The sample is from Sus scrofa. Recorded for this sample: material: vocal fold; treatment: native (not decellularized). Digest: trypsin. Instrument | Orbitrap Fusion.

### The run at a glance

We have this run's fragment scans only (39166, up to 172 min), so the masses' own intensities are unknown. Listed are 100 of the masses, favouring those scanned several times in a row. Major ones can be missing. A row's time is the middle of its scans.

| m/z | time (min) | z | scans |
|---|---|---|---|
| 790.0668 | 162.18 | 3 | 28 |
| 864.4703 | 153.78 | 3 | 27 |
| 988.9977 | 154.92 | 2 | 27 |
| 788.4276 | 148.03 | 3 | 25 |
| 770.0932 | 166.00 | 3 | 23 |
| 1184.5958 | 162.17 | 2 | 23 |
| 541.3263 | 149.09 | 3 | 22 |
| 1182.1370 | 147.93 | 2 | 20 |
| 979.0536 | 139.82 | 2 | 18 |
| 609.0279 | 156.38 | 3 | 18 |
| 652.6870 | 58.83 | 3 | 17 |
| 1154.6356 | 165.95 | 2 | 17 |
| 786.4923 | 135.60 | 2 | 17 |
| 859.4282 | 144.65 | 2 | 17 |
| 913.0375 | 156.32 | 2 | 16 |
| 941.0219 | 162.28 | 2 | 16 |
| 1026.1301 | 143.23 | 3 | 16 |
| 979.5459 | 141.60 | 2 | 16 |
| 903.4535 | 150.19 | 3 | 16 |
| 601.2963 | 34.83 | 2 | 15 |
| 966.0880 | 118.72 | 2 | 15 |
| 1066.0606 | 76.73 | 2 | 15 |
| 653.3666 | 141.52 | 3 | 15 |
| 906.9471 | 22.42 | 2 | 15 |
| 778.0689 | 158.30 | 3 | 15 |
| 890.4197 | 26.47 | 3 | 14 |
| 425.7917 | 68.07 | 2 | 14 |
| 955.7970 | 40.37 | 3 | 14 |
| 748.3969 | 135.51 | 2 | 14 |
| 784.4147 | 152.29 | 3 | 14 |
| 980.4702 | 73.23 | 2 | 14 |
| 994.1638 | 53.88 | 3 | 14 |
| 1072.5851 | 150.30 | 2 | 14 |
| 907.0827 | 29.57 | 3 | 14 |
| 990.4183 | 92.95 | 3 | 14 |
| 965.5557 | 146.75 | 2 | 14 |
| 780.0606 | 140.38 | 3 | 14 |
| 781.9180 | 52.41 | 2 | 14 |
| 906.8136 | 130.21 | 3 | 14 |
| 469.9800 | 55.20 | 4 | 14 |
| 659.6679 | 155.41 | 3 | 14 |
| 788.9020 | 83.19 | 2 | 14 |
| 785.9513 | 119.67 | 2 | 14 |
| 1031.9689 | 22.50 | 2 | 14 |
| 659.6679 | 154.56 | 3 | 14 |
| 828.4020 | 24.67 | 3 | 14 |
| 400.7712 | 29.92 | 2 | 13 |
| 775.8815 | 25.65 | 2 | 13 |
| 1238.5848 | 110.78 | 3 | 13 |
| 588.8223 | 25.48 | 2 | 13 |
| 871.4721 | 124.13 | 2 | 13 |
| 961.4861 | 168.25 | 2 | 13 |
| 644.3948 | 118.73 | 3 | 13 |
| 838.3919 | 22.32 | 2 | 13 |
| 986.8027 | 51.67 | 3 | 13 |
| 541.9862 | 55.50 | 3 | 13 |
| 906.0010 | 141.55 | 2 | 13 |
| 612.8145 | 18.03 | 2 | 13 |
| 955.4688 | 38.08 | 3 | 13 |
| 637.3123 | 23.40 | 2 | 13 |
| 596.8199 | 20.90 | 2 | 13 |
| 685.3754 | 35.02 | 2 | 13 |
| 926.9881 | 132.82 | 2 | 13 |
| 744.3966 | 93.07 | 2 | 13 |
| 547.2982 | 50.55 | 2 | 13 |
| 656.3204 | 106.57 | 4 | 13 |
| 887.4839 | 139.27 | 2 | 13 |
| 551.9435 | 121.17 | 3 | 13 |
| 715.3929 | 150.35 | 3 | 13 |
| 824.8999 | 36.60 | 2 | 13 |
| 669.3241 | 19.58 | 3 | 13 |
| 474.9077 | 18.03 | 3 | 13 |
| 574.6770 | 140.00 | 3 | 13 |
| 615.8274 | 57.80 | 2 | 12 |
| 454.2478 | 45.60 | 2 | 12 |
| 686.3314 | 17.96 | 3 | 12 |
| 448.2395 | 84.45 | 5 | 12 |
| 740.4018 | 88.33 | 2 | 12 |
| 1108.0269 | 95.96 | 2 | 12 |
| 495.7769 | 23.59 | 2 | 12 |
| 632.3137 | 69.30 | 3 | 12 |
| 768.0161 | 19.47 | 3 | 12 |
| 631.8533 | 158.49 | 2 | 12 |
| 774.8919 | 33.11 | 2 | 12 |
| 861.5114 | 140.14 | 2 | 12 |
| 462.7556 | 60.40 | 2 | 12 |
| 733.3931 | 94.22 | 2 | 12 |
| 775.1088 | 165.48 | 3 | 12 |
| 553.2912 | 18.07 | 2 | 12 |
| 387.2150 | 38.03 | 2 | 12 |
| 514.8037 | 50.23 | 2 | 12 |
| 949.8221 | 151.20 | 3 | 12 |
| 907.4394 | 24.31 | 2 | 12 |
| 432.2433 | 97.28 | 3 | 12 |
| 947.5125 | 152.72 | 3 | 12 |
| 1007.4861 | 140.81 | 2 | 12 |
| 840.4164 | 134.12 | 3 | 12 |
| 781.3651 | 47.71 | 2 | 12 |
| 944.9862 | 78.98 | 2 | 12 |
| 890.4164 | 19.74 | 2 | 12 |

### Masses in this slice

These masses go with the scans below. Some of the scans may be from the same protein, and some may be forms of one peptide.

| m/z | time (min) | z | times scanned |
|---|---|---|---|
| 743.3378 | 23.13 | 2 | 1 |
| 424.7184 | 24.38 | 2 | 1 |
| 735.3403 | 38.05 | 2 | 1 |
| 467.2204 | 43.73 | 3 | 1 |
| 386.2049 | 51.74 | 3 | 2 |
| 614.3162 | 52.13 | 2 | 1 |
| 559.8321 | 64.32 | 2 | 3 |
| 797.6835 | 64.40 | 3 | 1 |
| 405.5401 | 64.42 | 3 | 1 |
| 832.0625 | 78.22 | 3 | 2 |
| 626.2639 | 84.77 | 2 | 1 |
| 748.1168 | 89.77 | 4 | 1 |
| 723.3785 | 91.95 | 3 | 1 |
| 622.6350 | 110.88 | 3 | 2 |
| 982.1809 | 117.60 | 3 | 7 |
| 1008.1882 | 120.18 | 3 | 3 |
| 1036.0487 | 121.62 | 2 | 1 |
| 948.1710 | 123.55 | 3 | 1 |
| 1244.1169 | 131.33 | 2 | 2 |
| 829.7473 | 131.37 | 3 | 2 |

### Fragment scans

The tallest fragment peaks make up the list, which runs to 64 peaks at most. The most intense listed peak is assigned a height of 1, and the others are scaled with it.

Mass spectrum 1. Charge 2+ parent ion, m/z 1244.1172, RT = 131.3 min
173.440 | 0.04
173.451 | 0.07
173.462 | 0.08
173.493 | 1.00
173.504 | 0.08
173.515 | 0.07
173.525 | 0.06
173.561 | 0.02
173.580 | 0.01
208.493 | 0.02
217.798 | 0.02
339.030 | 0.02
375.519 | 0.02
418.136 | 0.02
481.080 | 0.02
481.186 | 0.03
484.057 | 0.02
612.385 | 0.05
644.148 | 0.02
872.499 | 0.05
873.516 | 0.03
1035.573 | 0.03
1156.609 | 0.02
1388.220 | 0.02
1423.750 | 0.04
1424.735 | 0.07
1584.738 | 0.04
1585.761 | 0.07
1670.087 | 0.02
Peptide call: EGLVLEYVC(cm)PSGFYPYPVQIR
Match probability: 90%
From: Complement factor B (CFB, Q03710)
Peak annotations: y5 (612.39) | y7 (872.50) | y12 (1423.75) | y13 (1584.74) | y8 (1035.57)

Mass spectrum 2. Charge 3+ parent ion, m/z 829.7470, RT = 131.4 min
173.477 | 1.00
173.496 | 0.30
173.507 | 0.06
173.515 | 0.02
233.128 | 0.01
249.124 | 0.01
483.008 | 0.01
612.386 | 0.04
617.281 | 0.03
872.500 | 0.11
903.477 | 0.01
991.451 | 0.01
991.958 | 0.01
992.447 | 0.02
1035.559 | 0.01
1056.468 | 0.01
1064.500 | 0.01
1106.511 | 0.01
Same neutral mass as scan 1, at another charge and at about the same time. Shared peaks include scan 1's y5, y7 and y8.
Peptide call: EGLVLEYVC(cm)PSGFYPYPVQIR
Match probability: 90%
From: Complement factor B (CFB, Q03710)
Peak annotations: y7 (872.50) | y5 (612.39) | y8 (1035.56) | b9 (1064.50) | b8 (903.48)

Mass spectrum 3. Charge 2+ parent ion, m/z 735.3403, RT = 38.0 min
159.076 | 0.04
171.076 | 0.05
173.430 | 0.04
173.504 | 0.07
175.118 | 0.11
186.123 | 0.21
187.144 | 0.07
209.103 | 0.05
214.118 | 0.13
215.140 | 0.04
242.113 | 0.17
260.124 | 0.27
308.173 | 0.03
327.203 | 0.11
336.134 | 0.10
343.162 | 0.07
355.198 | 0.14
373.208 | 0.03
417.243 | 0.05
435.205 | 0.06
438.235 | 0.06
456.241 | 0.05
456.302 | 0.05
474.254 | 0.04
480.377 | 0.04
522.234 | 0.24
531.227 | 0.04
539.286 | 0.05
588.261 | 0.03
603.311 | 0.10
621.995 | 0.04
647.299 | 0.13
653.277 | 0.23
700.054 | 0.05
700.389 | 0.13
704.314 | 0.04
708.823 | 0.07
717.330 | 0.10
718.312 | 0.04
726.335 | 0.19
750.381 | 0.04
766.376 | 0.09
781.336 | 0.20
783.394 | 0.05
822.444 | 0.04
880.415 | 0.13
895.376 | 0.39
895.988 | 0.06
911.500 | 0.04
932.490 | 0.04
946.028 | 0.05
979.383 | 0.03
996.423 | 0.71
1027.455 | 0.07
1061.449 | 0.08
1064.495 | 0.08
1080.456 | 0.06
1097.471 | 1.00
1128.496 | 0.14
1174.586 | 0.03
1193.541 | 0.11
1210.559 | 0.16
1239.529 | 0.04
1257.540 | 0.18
Peptide call: TGTLTTNQMSVC(cm)R
Match probability: 99%
From: Sarcoplasmic/endoplasmic reticulum calcium ATPase 2 (ATP2A2, P11607) (or a close relative)
Peak annotations: y9 (1097.47) | y8 (996.42) | y7 (895.38) | b3 (260.12) | y4 (522.23) | y5 (653.28) | y6 (781.34) | parent-18^2 (726.34) | b3-18 (242.11) | y10 (1210.56) | b4-18 (355.20) | y11-18^2 (647.30) | y10-17 (1193.54) | y1 (175.12) | y2 (336.13) | internal TL-28 (187.14) | y9-17 (1080.46) | y3 (435.21) | b5-18 (456.24) | internal TL (215.14) | b5 (474.25) | b2 (159.08) | b4 (373.21)

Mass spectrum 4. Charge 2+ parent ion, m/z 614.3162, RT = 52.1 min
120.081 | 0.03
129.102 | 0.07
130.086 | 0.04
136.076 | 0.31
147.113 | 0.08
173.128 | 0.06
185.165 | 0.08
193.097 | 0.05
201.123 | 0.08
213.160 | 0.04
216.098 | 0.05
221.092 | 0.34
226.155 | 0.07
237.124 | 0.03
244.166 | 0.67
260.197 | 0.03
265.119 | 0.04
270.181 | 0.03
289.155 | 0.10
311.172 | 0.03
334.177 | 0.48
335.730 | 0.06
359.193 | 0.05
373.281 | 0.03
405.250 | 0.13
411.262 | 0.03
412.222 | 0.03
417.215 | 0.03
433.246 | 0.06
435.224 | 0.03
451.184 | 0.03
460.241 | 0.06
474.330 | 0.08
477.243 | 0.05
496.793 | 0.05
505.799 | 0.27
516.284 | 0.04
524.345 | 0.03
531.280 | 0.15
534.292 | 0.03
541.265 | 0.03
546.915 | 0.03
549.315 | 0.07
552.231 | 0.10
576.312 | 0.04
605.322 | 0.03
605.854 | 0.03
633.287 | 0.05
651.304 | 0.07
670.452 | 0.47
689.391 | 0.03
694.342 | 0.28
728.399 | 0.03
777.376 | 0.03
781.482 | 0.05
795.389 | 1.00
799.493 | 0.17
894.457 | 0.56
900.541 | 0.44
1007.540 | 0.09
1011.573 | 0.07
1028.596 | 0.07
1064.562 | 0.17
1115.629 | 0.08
Peptide call: YGLVTYATDPK
Match probability: 99%
From: Complement factor B (CFB, Q03710)
Peak annotations: y7 (795.39) | y2 (244.17) | y8 (894.46) | b3 (334.18) | b2 (221.09) | imm. Y (136.08) | y6 (694.34) | y10 (1064.56) | y5 (531.28) | a4 (405.25) | y9 (1007.54) | y1 (147.11) | internal LV-28 (185.17) | internal VT (201.12) | y1-18 (129.10) | y2-18 (226.16) | internal VT-28 (173.13) | y4 (460.24) | b4 (433.25) | a2 (193.10) | y3 (359.19) | internal LV (213.16) | internal TY (265.12) | y1-17 (130.09) | b5-18 (516.28) | internal VTYA (435.22) | y7-18 (777.38) | b5 (534.29) | internal GLV (270.18) | internal YATD (451.18) | internal TY-28 (237.12)

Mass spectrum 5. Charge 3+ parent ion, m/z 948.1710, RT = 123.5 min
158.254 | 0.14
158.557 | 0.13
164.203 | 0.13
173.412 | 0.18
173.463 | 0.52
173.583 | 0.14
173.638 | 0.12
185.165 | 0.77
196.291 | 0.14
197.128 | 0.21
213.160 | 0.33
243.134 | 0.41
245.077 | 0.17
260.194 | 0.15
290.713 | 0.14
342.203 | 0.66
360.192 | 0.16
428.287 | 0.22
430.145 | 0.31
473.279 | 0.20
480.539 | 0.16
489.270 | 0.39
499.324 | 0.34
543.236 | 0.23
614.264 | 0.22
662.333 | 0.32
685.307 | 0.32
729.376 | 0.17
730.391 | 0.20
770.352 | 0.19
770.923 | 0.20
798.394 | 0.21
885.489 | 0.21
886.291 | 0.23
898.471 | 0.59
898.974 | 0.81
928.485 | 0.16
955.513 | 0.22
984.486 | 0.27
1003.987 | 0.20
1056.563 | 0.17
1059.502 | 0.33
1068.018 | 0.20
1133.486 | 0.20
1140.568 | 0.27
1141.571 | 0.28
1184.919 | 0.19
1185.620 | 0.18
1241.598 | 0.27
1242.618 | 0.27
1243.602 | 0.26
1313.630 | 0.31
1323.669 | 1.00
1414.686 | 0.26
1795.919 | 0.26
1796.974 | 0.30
Peptide call: LEVLNYTTIPVYLPEITIGAHQSDR
Match probability: 90%
From: NADH dehydrogenase [ubiquinone] 1 alpha subcomplex subunit 10, mitochondrial (A0A8D0N428)
Peak annotations: y12 (1323.67) | y16^2 isotope (898.97) | b3 (342.20) | y16^2 (898.47) | b2 (243.13) | y12^2 (662.33) | y9 (984.49) | y16 (1795.92) | internal IPVY (473.28) | y7 (770.35) | y21-18^2 (1185.62) | internal PVY (360.19)

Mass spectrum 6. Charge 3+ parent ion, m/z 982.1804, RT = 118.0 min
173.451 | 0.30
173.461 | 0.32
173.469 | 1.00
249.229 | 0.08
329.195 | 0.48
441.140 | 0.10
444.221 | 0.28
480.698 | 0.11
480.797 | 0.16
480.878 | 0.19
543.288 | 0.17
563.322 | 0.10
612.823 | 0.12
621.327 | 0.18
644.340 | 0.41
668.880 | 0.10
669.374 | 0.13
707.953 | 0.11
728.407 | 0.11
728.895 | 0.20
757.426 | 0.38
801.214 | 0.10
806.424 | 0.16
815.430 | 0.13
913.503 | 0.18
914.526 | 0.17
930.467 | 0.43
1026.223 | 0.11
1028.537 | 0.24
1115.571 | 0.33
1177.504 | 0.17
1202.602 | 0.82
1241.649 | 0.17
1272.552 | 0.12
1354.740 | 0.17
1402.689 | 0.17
Peptide call: unknown

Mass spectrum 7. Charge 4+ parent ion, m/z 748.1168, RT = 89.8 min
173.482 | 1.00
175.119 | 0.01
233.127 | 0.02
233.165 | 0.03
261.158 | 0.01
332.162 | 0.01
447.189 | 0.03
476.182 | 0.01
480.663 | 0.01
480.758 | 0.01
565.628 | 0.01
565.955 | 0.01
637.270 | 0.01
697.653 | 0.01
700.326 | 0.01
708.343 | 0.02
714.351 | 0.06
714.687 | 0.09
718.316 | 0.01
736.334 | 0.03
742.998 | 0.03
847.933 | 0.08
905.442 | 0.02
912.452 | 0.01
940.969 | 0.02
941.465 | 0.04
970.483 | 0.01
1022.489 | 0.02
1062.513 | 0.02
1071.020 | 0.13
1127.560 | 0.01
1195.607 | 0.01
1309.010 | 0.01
Peptide call: FLC(cm)TGGVIPYADPNTC(cm)KGDSGGPLIIHK
Match probability: 90%
From: Complement factor B (CFB, Q03710)
Peak annotations: y20^2 (1071.02) | y20^3 isotope (714.69) | y16^2 (847.93) | y20^3 (714.35) | y18^2 isotope (941.47) | a2 (233.17) | b7 (736.33) | internal PYAD (447.19) | a7 (708.34) | y17^2 (905.44) | y18^2 (940.97) | y20-17^2 (1062.51) | y19^2 (1022.49) | y16^3 (565.63) | b7-18 (718.32) | internal PYA (332.16) | b2 (261.16) | y21^2 (1127.56) | b6 (637.27)

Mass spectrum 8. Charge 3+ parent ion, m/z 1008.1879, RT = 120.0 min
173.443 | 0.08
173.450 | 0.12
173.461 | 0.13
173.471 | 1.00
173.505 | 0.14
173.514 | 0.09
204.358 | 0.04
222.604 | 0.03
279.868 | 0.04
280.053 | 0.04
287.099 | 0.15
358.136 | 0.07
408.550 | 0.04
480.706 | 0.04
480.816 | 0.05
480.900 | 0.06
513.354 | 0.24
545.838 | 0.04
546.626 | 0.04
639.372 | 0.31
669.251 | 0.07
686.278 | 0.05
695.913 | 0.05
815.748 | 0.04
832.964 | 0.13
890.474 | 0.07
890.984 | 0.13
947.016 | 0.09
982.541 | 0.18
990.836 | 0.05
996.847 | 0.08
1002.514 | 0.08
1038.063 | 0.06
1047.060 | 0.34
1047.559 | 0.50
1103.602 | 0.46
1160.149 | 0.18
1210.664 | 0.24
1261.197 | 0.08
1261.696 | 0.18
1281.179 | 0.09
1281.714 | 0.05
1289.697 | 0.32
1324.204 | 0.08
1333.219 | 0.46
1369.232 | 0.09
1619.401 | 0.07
Peptide call: DGNASGTTLLEALDC(cm)ILPPTRPTDKPLR
Match probability: 99%
From: a variant or close relative of Eukaryotic translation elongation factor 1 alpha 2 (EEF1A2, A0A8D0T428)
Peak annotations: y18^2 isotope (1047.56) | y24^2 (1333.22) | y19^2 (1103.60) | y18^2 (1047.06) | y23^2 (1289.70) | y11^2 (639.37) | y21^2 (1210.66) | y4 (513.35) | y17^2 (982.54) | y22^2 isotope (1261.70) | y20^2 (1160.15) | b3 (287.10) | y14^2 (832.96) | y23-17^2 (1281.18) | y16^2 (947.02) | y24-18^2 (1324.20) | parent-17^3 (1002.51) | y22^2 (1261.20) | b4 (358.14) | y15^2 (890.47) | y18-18^2 (1038.06) | y12^2 (695.91) | b8-18 (686.28)

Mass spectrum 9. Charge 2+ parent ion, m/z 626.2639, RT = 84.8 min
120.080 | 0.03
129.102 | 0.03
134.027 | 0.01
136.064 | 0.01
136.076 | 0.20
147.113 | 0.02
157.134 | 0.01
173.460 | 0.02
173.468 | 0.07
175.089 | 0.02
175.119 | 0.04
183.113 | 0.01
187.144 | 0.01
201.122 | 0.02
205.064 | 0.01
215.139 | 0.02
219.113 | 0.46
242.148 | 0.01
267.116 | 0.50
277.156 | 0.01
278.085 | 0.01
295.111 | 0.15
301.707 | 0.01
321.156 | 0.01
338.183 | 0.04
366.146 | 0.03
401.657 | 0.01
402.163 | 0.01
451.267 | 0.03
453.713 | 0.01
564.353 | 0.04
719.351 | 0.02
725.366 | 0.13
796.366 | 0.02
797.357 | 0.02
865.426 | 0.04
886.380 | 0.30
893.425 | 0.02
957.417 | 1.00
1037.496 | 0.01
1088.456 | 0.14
Peptide call: YMAC(cm)C(cm)LLYR
Match probability: 99%
From: Tubulin alpha-1B chain (TUBA1B, Q2XVP4) (or a close relative)
Peak annotations: y7 (957.42) | a2 (267.12) | y6 (886.38) | imm. Y (136.08) | b2 (295.11) | y8 (1088.46) | y5 (725.37) | y4 (564.35) | y2 (338.18) | y1 (175.12) | b3 (366.15) | y3 (451.27) | y2-17 (321.16) | internal LY (277.16)

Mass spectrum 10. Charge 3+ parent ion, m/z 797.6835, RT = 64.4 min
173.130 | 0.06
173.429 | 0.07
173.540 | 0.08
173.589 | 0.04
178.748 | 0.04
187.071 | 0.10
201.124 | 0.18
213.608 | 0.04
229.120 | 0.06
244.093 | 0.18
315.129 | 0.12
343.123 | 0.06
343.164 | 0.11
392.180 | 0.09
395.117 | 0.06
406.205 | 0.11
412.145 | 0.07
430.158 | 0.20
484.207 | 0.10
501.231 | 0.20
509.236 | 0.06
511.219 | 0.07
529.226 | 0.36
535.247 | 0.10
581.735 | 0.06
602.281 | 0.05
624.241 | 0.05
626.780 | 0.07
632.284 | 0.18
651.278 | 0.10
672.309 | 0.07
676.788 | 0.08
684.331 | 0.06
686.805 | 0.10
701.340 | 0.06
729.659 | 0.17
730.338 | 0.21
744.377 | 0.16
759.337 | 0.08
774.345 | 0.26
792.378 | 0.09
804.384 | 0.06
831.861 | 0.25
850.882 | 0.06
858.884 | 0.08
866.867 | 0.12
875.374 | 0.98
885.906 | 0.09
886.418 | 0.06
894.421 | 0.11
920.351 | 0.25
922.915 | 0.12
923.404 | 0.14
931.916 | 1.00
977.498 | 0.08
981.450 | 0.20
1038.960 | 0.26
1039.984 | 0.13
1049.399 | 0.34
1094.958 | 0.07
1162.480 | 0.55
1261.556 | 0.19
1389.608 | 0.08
Peptide call: GEQDVISDGTQVLEC(cm)SHEGSSR
Match probability: 99%
From: ATP-dependent (S)-NAD(P)H-hydrate dehydratase (NAXD, A0A8D1IDM8)
Peak annotations: y17^2 (931.92) | y16^2 (875.37) | y10 (1162.48) | b5 (529.23) | y9 (1049.40) | y14^2 (774.35) | y19^2 (1038.96) | y15^2 (831.86) | y8 (920.35) | y18^2 (981.45) | b4 (430.16) | a5 (501.23) | y11 (1261.56) | internal QD (244.09) | internal IS (201.12) | y17-17^2 (923.40) | y16-17^2 (866.87) | b3 (315.13) | y17-18^2 (922.92) | y4 (406.21) | internal QDV (343.16) | y5 (535.25) | b2 (187.07) | y12 (1389.61) | y7 (759.34) | y6 (672.31) | b5-18 (511.22) | b4-18 (412.15) | internal IS-28 (173.13)

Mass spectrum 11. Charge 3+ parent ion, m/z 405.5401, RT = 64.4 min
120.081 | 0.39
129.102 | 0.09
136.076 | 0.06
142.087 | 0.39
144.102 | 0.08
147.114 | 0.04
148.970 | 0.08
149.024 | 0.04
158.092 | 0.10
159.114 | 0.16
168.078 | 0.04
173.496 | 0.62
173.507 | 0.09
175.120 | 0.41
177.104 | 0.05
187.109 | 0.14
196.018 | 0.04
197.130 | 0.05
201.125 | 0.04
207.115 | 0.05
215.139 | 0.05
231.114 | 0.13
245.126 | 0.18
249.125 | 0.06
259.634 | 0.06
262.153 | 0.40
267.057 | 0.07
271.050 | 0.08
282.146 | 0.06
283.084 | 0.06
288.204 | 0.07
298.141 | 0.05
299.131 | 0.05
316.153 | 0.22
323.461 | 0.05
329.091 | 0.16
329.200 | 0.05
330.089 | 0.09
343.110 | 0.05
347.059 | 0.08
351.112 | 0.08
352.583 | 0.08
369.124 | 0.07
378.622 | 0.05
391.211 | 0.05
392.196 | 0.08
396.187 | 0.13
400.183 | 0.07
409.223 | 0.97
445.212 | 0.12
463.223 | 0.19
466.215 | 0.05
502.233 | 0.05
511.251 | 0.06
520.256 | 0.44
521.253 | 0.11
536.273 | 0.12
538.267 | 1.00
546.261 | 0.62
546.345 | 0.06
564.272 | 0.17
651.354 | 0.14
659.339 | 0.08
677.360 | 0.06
Peptide call: K(cm)EFTLEFSR
Match probability: 75%
From: Sarcoplasmic/endoplasmic reticulum calcium ATPase 2 (ATP2A2, P11607) (or a close relative), if the peptide is right
Peak annotations: y4 (538.27) | y3 (409.22) | b4-18 (546.26) | y4-18 (520.26) | y1 (175.12) | y2 (262.15) | imm. F (120.08) | b2 (316.15) | b3 (463.22) | y2-17 (245.13) | b4 (564.27) | a1 (159.11) | y5 (651.35) | internal FT-18 (231.11) | a4 (536.27) | b3-18 (445.21) | y1-17 (158.09) | y3-17 (392.20) | b5-18 (659.34) | internal FT (249.13) | b5 (677.36) | y3-18 (391.21) | b2-18 (298.14) | b2-17 (299.13) | internal TL (215.14) | internal TL-18 (197.13)

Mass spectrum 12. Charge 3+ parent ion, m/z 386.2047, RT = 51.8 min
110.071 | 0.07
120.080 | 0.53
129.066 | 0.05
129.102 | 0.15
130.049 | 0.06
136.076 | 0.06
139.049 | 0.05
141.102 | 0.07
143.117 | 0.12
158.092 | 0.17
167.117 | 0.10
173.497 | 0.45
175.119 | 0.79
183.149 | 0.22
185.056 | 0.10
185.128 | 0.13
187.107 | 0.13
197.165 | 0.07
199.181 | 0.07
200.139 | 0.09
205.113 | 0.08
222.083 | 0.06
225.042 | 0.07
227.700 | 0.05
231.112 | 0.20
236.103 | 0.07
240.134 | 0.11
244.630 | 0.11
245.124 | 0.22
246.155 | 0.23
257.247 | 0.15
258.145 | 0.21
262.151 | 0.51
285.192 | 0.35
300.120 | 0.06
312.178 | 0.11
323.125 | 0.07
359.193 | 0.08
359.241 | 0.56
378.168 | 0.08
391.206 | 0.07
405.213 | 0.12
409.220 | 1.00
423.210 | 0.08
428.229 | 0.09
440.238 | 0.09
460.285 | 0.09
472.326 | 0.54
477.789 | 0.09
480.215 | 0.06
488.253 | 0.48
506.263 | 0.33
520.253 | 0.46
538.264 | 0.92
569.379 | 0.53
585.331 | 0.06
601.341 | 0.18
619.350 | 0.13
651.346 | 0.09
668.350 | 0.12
Peptide call: KEFTLEFSR
Match probability: 99%
From: Sarcoplasmic/endoplasmic reticulum calcium ATPase 2 (ATP2A2, P11607) (or a close relative)
Peak annotations: y3 (409.22) | y4 (538.26) | y1 (175.12) | imm. F (120.08) | y2 (262.15) | b4-18 (488.25) | y4-18 (520.25) | b4 (506.26) | y2-17 (245.12) | b2 (258.15) | b5-18 (601.34) | y1-17 (158.09) | b5 (619.35) | b3 (405.21) | b2-18 (240.13) | b4-18^2 (244.63) | y5 (651.35) | internal EFT (378.17) | y3^2 (205.11) | y3-18 (391.21)

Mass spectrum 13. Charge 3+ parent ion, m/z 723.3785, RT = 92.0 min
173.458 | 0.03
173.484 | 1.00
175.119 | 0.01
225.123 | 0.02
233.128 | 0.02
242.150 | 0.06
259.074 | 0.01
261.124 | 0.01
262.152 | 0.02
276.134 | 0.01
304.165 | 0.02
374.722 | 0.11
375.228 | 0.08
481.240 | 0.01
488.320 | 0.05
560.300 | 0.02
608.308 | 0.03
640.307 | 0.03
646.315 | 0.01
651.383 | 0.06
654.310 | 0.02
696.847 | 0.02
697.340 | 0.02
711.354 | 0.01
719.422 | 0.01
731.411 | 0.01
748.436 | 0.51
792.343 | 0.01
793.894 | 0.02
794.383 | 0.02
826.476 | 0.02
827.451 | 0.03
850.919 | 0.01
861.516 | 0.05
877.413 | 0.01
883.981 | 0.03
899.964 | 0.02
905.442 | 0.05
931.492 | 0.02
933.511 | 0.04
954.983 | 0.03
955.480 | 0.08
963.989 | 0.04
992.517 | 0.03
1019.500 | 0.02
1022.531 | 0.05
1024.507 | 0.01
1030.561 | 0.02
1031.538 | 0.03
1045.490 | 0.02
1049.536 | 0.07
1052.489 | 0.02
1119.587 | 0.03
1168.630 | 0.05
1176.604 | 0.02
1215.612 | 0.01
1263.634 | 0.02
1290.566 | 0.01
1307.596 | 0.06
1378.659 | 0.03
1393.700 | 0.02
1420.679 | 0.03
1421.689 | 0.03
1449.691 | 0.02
Peptide call: LQQVLHADSGPC(cm)LPYLLSR
Match probability: 99%
From: Serpin family F member 2 (SERPINF2, A0A4X1U3Z8)
Peak annotations: y6 (748.44) | y6^2 (374.72) | y17-17^2 (955.48) | y3 (375.23) | b10 (1049.54) | b2 (242.15) | y5 (651.38) | b12 (1307.60) | y8 (1022.53) | y4 (488.32) | y7 (861.52) | y17^2 (963.99) | b13 isotope (1421.69) | b13 (1420.68) | b10-18 (1031.54) | y17-18^2 (954.98) | y12 (1378.66) | b9 (992.52) | y9 (1119.59) | b2-17 (225.12) | y11 (1263.63) | y14^2 (793.89) | y18-17^2 (1019.50) | y9^2 (560.30) | b12^2 (654.31) | internal PY-28 (233.13) | y10 (1176.60) | y16^2 (899.96) | y13 (1449.69) | y2 (262.15) | internal PY (261.12) | y1 (175.12) | b6 (719.42) | b12-17 (1290.57) | internal PC(cm) (259.07) | y6-17 (731.41)

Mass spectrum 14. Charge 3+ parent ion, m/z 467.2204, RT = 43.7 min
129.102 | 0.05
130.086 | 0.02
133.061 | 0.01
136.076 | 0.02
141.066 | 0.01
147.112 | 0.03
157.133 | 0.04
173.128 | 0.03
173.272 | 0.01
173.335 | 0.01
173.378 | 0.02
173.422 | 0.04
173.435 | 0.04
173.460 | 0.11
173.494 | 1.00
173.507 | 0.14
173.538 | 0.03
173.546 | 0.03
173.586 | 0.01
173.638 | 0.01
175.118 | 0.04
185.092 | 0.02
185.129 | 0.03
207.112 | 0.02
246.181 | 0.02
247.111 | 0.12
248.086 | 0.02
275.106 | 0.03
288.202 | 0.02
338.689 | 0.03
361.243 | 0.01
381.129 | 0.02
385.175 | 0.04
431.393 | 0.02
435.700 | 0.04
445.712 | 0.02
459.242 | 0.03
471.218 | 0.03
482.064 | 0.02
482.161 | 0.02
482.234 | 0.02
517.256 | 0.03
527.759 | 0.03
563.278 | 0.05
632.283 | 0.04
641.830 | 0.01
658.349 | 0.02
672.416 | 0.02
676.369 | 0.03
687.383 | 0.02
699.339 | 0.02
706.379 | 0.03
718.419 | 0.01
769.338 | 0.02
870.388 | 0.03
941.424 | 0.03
Peptide call: C(cm)LALATHDNPMR
Match probability: 99%
From: Sarcoplasmic/endoplasmic reticulum calcium ATPase 2 (ATP2A2, P11607)
Peak annotations: a2 (247.11) | y10^2 (563.28) | y5 (632.28) | y7^2 (435.70) | y1 (175.12) | y6^2 (385.18) | y9^2 (527.76) | y8 (941.42) | y8^2 (471.22) | y7 (870.39) | y4 (517.26) | b2 (275.11) | y6 (769.34)

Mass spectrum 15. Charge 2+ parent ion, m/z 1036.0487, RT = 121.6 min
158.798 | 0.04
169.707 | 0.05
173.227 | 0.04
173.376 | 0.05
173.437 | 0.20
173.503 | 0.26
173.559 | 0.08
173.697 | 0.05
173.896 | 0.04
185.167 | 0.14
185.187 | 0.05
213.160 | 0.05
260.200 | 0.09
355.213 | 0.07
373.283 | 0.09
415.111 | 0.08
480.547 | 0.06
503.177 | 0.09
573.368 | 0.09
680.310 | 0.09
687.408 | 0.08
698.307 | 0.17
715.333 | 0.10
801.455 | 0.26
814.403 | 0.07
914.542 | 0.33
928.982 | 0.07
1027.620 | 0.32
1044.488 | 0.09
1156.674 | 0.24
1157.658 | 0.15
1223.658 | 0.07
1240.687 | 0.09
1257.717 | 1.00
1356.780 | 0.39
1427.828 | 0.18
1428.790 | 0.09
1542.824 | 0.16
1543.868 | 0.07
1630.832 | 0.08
Peptide call: IVDNSDAVTEILNNAELLK
Match probability: 99%
From: 26S proteasome non-ATPase regulatory subunit 5 (PSMD5, A0A4X1UT36)
Peak annotations: y11 (1257.72) | y12 (1356.78) | y8 (914.54) | y9 (1027.62) | y7 (801.46) | y10 (1156.67) | y13 (1427.83) | b7-17 (698.31) | y14 (1542.82) | a2 (185.17) | b7 (715.33) | y2 (260.20) | b10 (1044.49) | y3 (373.28) | y11-17 (1240.69) | y5 (573.37) | y6 (687.41) | b8 (814.40) | b2 (213.16)

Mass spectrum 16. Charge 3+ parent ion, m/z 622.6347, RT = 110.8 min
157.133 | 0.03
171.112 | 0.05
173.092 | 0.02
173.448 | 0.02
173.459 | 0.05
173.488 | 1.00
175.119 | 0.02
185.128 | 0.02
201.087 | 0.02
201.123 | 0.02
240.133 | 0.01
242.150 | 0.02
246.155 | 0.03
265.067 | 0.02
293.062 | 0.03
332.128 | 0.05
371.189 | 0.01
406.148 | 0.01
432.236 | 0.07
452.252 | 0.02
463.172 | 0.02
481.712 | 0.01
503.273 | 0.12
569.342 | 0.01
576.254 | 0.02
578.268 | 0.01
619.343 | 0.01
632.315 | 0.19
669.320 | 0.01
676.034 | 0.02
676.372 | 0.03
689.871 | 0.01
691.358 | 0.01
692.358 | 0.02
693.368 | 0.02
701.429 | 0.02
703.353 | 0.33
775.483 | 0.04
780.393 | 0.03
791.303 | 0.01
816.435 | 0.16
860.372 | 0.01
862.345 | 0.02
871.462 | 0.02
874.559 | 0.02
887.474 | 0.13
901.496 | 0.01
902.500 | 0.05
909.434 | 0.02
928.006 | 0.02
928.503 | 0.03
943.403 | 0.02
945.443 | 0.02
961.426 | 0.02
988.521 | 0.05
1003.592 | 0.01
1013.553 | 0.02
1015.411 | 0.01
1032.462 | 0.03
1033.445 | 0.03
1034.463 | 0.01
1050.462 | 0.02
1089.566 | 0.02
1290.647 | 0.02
Peptide call: AVC(cm)MLSNTTAIAEAWAR
Match probability: 99%
From: Tubulin alpha-1B chain (TUBA1B, Q2XVP4) (or a close relative)
Peak annotations: y6 (703.35) | y5 (632.32) | y7 (816.44) | y8 (887.47) | y4 (503.27) | y3 (432.24) | b3 (332.13) | b2 (171.11) | y9 (988.52) | y2 (246.16) | internal C(cm)M (293.06) | internal AI-28 (157.13) | internal TA (173.09) | y1 (175.12) | y12 (1290.65) | internal AE (201.09) | internal C(cm)M-28 (265.07) | b10 (1050.46) | b5 (576.25) | internal AI (185.13) | y13-18^2 (693.37) | y10 (1089.57) | internal LS (201.12) | b4 (463.17) | internal C(cm)ML (406.15) | b8-18 (860.37)

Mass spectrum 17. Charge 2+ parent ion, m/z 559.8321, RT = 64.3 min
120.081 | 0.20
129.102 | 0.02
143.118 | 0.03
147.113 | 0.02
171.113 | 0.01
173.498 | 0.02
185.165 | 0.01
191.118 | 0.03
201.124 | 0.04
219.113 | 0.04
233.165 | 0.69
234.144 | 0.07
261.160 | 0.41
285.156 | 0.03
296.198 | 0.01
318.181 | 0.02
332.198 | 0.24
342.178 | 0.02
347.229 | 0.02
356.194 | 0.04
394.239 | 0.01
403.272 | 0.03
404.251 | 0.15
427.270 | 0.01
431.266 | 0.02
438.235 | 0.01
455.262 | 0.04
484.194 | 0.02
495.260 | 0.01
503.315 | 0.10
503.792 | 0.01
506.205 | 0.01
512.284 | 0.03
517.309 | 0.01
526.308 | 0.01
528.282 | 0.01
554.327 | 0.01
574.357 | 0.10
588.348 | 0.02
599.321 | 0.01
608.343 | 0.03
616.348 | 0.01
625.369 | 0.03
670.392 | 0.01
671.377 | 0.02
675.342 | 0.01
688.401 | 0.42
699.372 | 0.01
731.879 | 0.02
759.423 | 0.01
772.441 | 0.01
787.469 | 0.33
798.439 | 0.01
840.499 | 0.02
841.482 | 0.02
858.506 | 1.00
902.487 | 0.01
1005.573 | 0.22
Peptide call: IFAVNAVGISK
Match probability: 90%
Peak annotations: y9 (858.51) | a2 (233.17) | y7 (688.40) | b2 (261.16) | y8 (787.47) | b3 (332.20) | y10 (1005.57) | imm. F (120.08) | y4 (404.25) | y5 (503.32) | y6 (574.36) | y2 (234.14) | internal FA (219.11) | internal IS (201.12) | internal AVNA (356.19) | internal AVN (285.16) | a4 (403.27) | internal AV-28 (143.12) | internal FA-28 (191.12) | y1-18 (129.10) | y9-17 (841.48) | a6 (588.35) | b4 (431.27) | internal NAVG (342.18) | y7-17 (671.38) | internal FAV (318.18) | y3 (347.23) | y9-18 (840.50) | y1 (147.11) | internal AV (171.11) | b6-17 (599.32) | b6 (616.35) | y8^2 (394.24) | b8 (772.44) | y7-18 (670.39) | b5-17 (528.28)

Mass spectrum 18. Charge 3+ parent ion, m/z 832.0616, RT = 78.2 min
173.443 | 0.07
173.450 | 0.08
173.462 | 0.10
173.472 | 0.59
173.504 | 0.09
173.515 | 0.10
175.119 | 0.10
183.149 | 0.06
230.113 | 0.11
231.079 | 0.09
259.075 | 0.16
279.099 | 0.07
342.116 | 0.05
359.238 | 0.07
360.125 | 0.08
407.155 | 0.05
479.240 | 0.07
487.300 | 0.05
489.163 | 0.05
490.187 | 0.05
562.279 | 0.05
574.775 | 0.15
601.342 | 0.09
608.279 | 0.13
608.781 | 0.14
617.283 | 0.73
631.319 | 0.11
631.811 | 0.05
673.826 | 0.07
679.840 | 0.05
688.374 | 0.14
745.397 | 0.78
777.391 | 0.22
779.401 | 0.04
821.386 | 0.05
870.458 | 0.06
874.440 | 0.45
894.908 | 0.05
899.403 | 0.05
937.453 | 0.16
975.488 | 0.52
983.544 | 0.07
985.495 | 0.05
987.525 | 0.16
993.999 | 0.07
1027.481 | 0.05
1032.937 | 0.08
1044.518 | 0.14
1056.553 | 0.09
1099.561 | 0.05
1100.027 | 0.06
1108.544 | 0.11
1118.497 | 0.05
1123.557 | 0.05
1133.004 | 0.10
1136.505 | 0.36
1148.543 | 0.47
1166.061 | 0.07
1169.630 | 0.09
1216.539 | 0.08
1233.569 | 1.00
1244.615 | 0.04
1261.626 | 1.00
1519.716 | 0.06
Peptide call: YDQTIRPIC(cm)LPC(cm)TEGSNQALR
Match probability: 99%
From: Complement factor B (CFB, Q03710)
Peak annotations: b10 (1261.63) | y11 (1233.57) | y7 (745.40) | y11^2 (617.28) | y9 (975.49) | b9 (1148.54) | b7 (874.44) | y10 (1136.51) | b6 (777.39) | internal PC(cm) (259.08) | b8 (987.53) | y16^2 (937.45) | b9^2 (574.78) | y6 (688.37) | y18^2 (1044.52) | y11-18^2 isotope (608.78) | y11-18^2 (608.28) | b10^2 (631.32) | y19^2 (1108.54) | internal QT (230.11) | y1 (175.12) | y5 (601.34) | internal PC(cm)-28 (231.08) | internal PC(cm)T (360.13) | y11-17 (1216.54) | y20^2 (1166.06) | b2 (279.10) | y3 (359.24) | y9-18^2 (479.24) | y17^2 (994.00) | y12^2 (673.83) | y19-17^2 (1100.03) | internal PC(cm)TE (489.16) | y4 (487.30) | b15-18^2 (894.91) | b3 (407.16) | b11^2 (679.84) | y10-18 (1118.50) | b10-17 (1244.62)

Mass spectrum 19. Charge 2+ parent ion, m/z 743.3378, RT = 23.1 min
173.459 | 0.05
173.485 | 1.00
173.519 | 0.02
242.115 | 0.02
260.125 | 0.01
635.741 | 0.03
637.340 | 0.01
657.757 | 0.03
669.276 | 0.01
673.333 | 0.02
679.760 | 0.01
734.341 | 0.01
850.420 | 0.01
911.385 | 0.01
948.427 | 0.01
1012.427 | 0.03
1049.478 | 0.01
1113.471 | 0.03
Against scan 3, the neutral mass is about 16.00 Da heavier. Shared peaks include that scan's b3. Shifted by that mass: that scan's y5 to 669.28, y7 to 911.39, y8 to 1012.43, y9 to 1113.47.
Peptide call: TGTLTTNQM(ox)SVC(cm)R
Match probability: 90%
From: Sarcoplasmic/endoplasmic reticulum calcium ATPase 2 (ATP2A2, P11607) (or a close relative)
Peak annotations: y9 (1113.47) | y8 (1012.43) | b3-18 (242.12) | y5 (669.28) | y8-64 (948.43) | y7 (911.39) | parent-18^2 (734.34) | y9-64 (1049.48) | b3 (260.13)

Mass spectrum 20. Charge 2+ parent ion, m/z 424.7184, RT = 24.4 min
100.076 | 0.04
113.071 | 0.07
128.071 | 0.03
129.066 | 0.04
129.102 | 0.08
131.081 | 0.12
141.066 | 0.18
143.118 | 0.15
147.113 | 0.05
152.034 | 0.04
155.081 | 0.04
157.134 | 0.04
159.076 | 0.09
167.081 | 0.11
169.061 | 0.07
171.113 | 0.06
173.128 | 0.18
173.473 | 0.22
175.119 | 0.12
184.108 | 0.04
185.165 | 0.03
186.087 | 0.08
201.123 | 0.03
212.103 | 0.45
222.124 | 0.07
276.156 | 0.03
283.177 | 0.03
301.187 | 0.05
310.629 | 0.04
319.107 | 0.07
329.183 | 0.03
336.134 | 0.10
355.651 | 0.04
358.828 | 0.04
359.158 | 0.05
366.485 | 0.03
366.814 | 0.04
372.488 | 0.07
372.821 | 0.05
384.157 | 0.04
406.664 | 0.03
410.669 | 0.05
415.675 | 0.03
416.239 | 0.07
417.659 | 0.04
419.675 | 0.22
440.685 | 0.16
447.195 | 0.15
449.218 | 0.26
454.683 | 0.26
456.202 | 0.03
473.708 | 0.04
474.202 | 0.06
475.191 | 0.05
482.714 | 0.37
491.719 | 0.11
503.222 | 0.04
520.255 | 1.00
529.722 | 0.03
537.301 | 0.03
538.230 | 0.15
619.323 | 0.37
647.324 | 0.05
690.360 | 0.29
Peptide call: GTAVAIC(cm)R
Match probability: 99%
From: Sarcoplasmic/endoplasmic reticulum calcium ATPase 2 (ATP2A2, P11607) (or a close relative)
Peak annotations: y4 (520.26) | b3-18 (212.10) | y5 (619.32) | y6 (690.36) | y3 (449.22) | b2-18 (141.07) | internal AV-28 (143.12) | y1 (175.12) | a2 (131.08) | y2 (336.13) | b2 (159.08) | y2-17 (319.11) | internal AV (171.11) | a4 (301.19) | b4 (329.18)

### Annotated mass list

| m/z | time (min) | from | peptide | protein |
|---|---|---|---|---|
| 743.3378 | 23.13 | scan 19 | TGTLTTNQM(ox)SVC(cm)R | ATP2A2 (or a close relative) |
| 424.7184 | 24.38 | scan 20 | GTAVAIC(cm)R | ATP2A2 (or a close relative) |
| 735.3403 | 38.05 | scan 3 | TGTLTTNQMSVC(cm)R | ATP2A2 (or a close relative) |
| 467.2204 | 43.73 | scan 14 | C(cm)LALATHDNPMR | ATP2A2 |
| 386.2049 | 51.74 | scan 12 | KEFTLEFSR | ATP2A2 (or a close relative) |
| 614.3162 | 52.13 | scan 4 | YGLVTYATDPK | CFB |
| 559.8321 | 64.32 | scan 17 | IFAVNAVGISK | - |
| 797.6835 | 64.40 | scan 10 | GEQDVISDGTQVLEC(cm)SHEGSSR | NAXD |
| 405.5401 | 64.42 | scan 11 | K(cm)EFTLEFSR (uncertain) | ATP2A2 (or a close relative), if the peptide is right |
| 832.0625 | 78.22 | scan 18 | YDQTIRPIC(cm)LPC(cm)TEGSNQALR | CFB |
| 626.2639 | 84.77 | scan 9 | YMAC(cm)C(cm)LLYR | TUBA1B (or a close relative) |
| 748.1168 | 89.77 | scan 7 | FLC(cm)TGGVIPYADPNTC(cm)KGDSGGPLIIHK | CFB |
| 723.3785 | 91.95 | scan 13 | LQQVLHADSGPC(cm)LPYLLSR | SERPINF2 |
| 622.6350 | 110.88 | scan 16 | AVC(cm)MLSNTTAIAEAWAR | TUBA1B (or a close relative) |
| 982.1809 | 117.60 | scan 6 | unknown | - |
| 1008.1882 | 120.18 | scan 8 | DGNASGTTLLEALDC(cm)ILPPTRPTDKPLR | a variant or close relative of EEF1A2 |
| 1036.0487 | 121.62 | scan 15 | IVDNSDAVTEILNNAELLK | PSMD5 |
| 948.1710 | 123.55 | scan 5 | LEVLNYTTIPVYLPEITIGAHQSDR | NADH dehydrogenase [ubiquinone] 1 alpha subcomplex subunit 10, mitochondrial (A0A8D0N428) |
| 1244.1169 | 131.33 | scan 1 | EGLVLEYVC(cm)PSGFYPYPVQIR | CFB |
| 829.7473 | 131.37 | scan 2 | EGLVLEYVC(cm)PSGFYPYPVQIR | CFB |

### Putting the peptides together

- Scans 1, 2, 4, 7 and 18: 4 peptides of Complement factor B (CFB, Q03710). These scans cover residues 54-74, 309-319, 588-608 and 684-711 of its 765 residues.
- Scans 3, 12, 14, 19 and 20: 4 peptides of Sarcoplasmic/endoplasmic reticulum calcium ATPase 2 (ATP2A2, P11607). These scans cover residues 353-365, 481-489, 560-571 and 629-636 of its 1042 residues. 3 of the peptides could also come from a close relative. Scan 11 may belong here too.
- Scans 9 and 16: 2 peptides of Tubulin alpha-1B chain (TUBA1B, Q2XVP4). These scans cover residues 312-320 and 374-390 of its 451 residues. Each could also come from a close relative.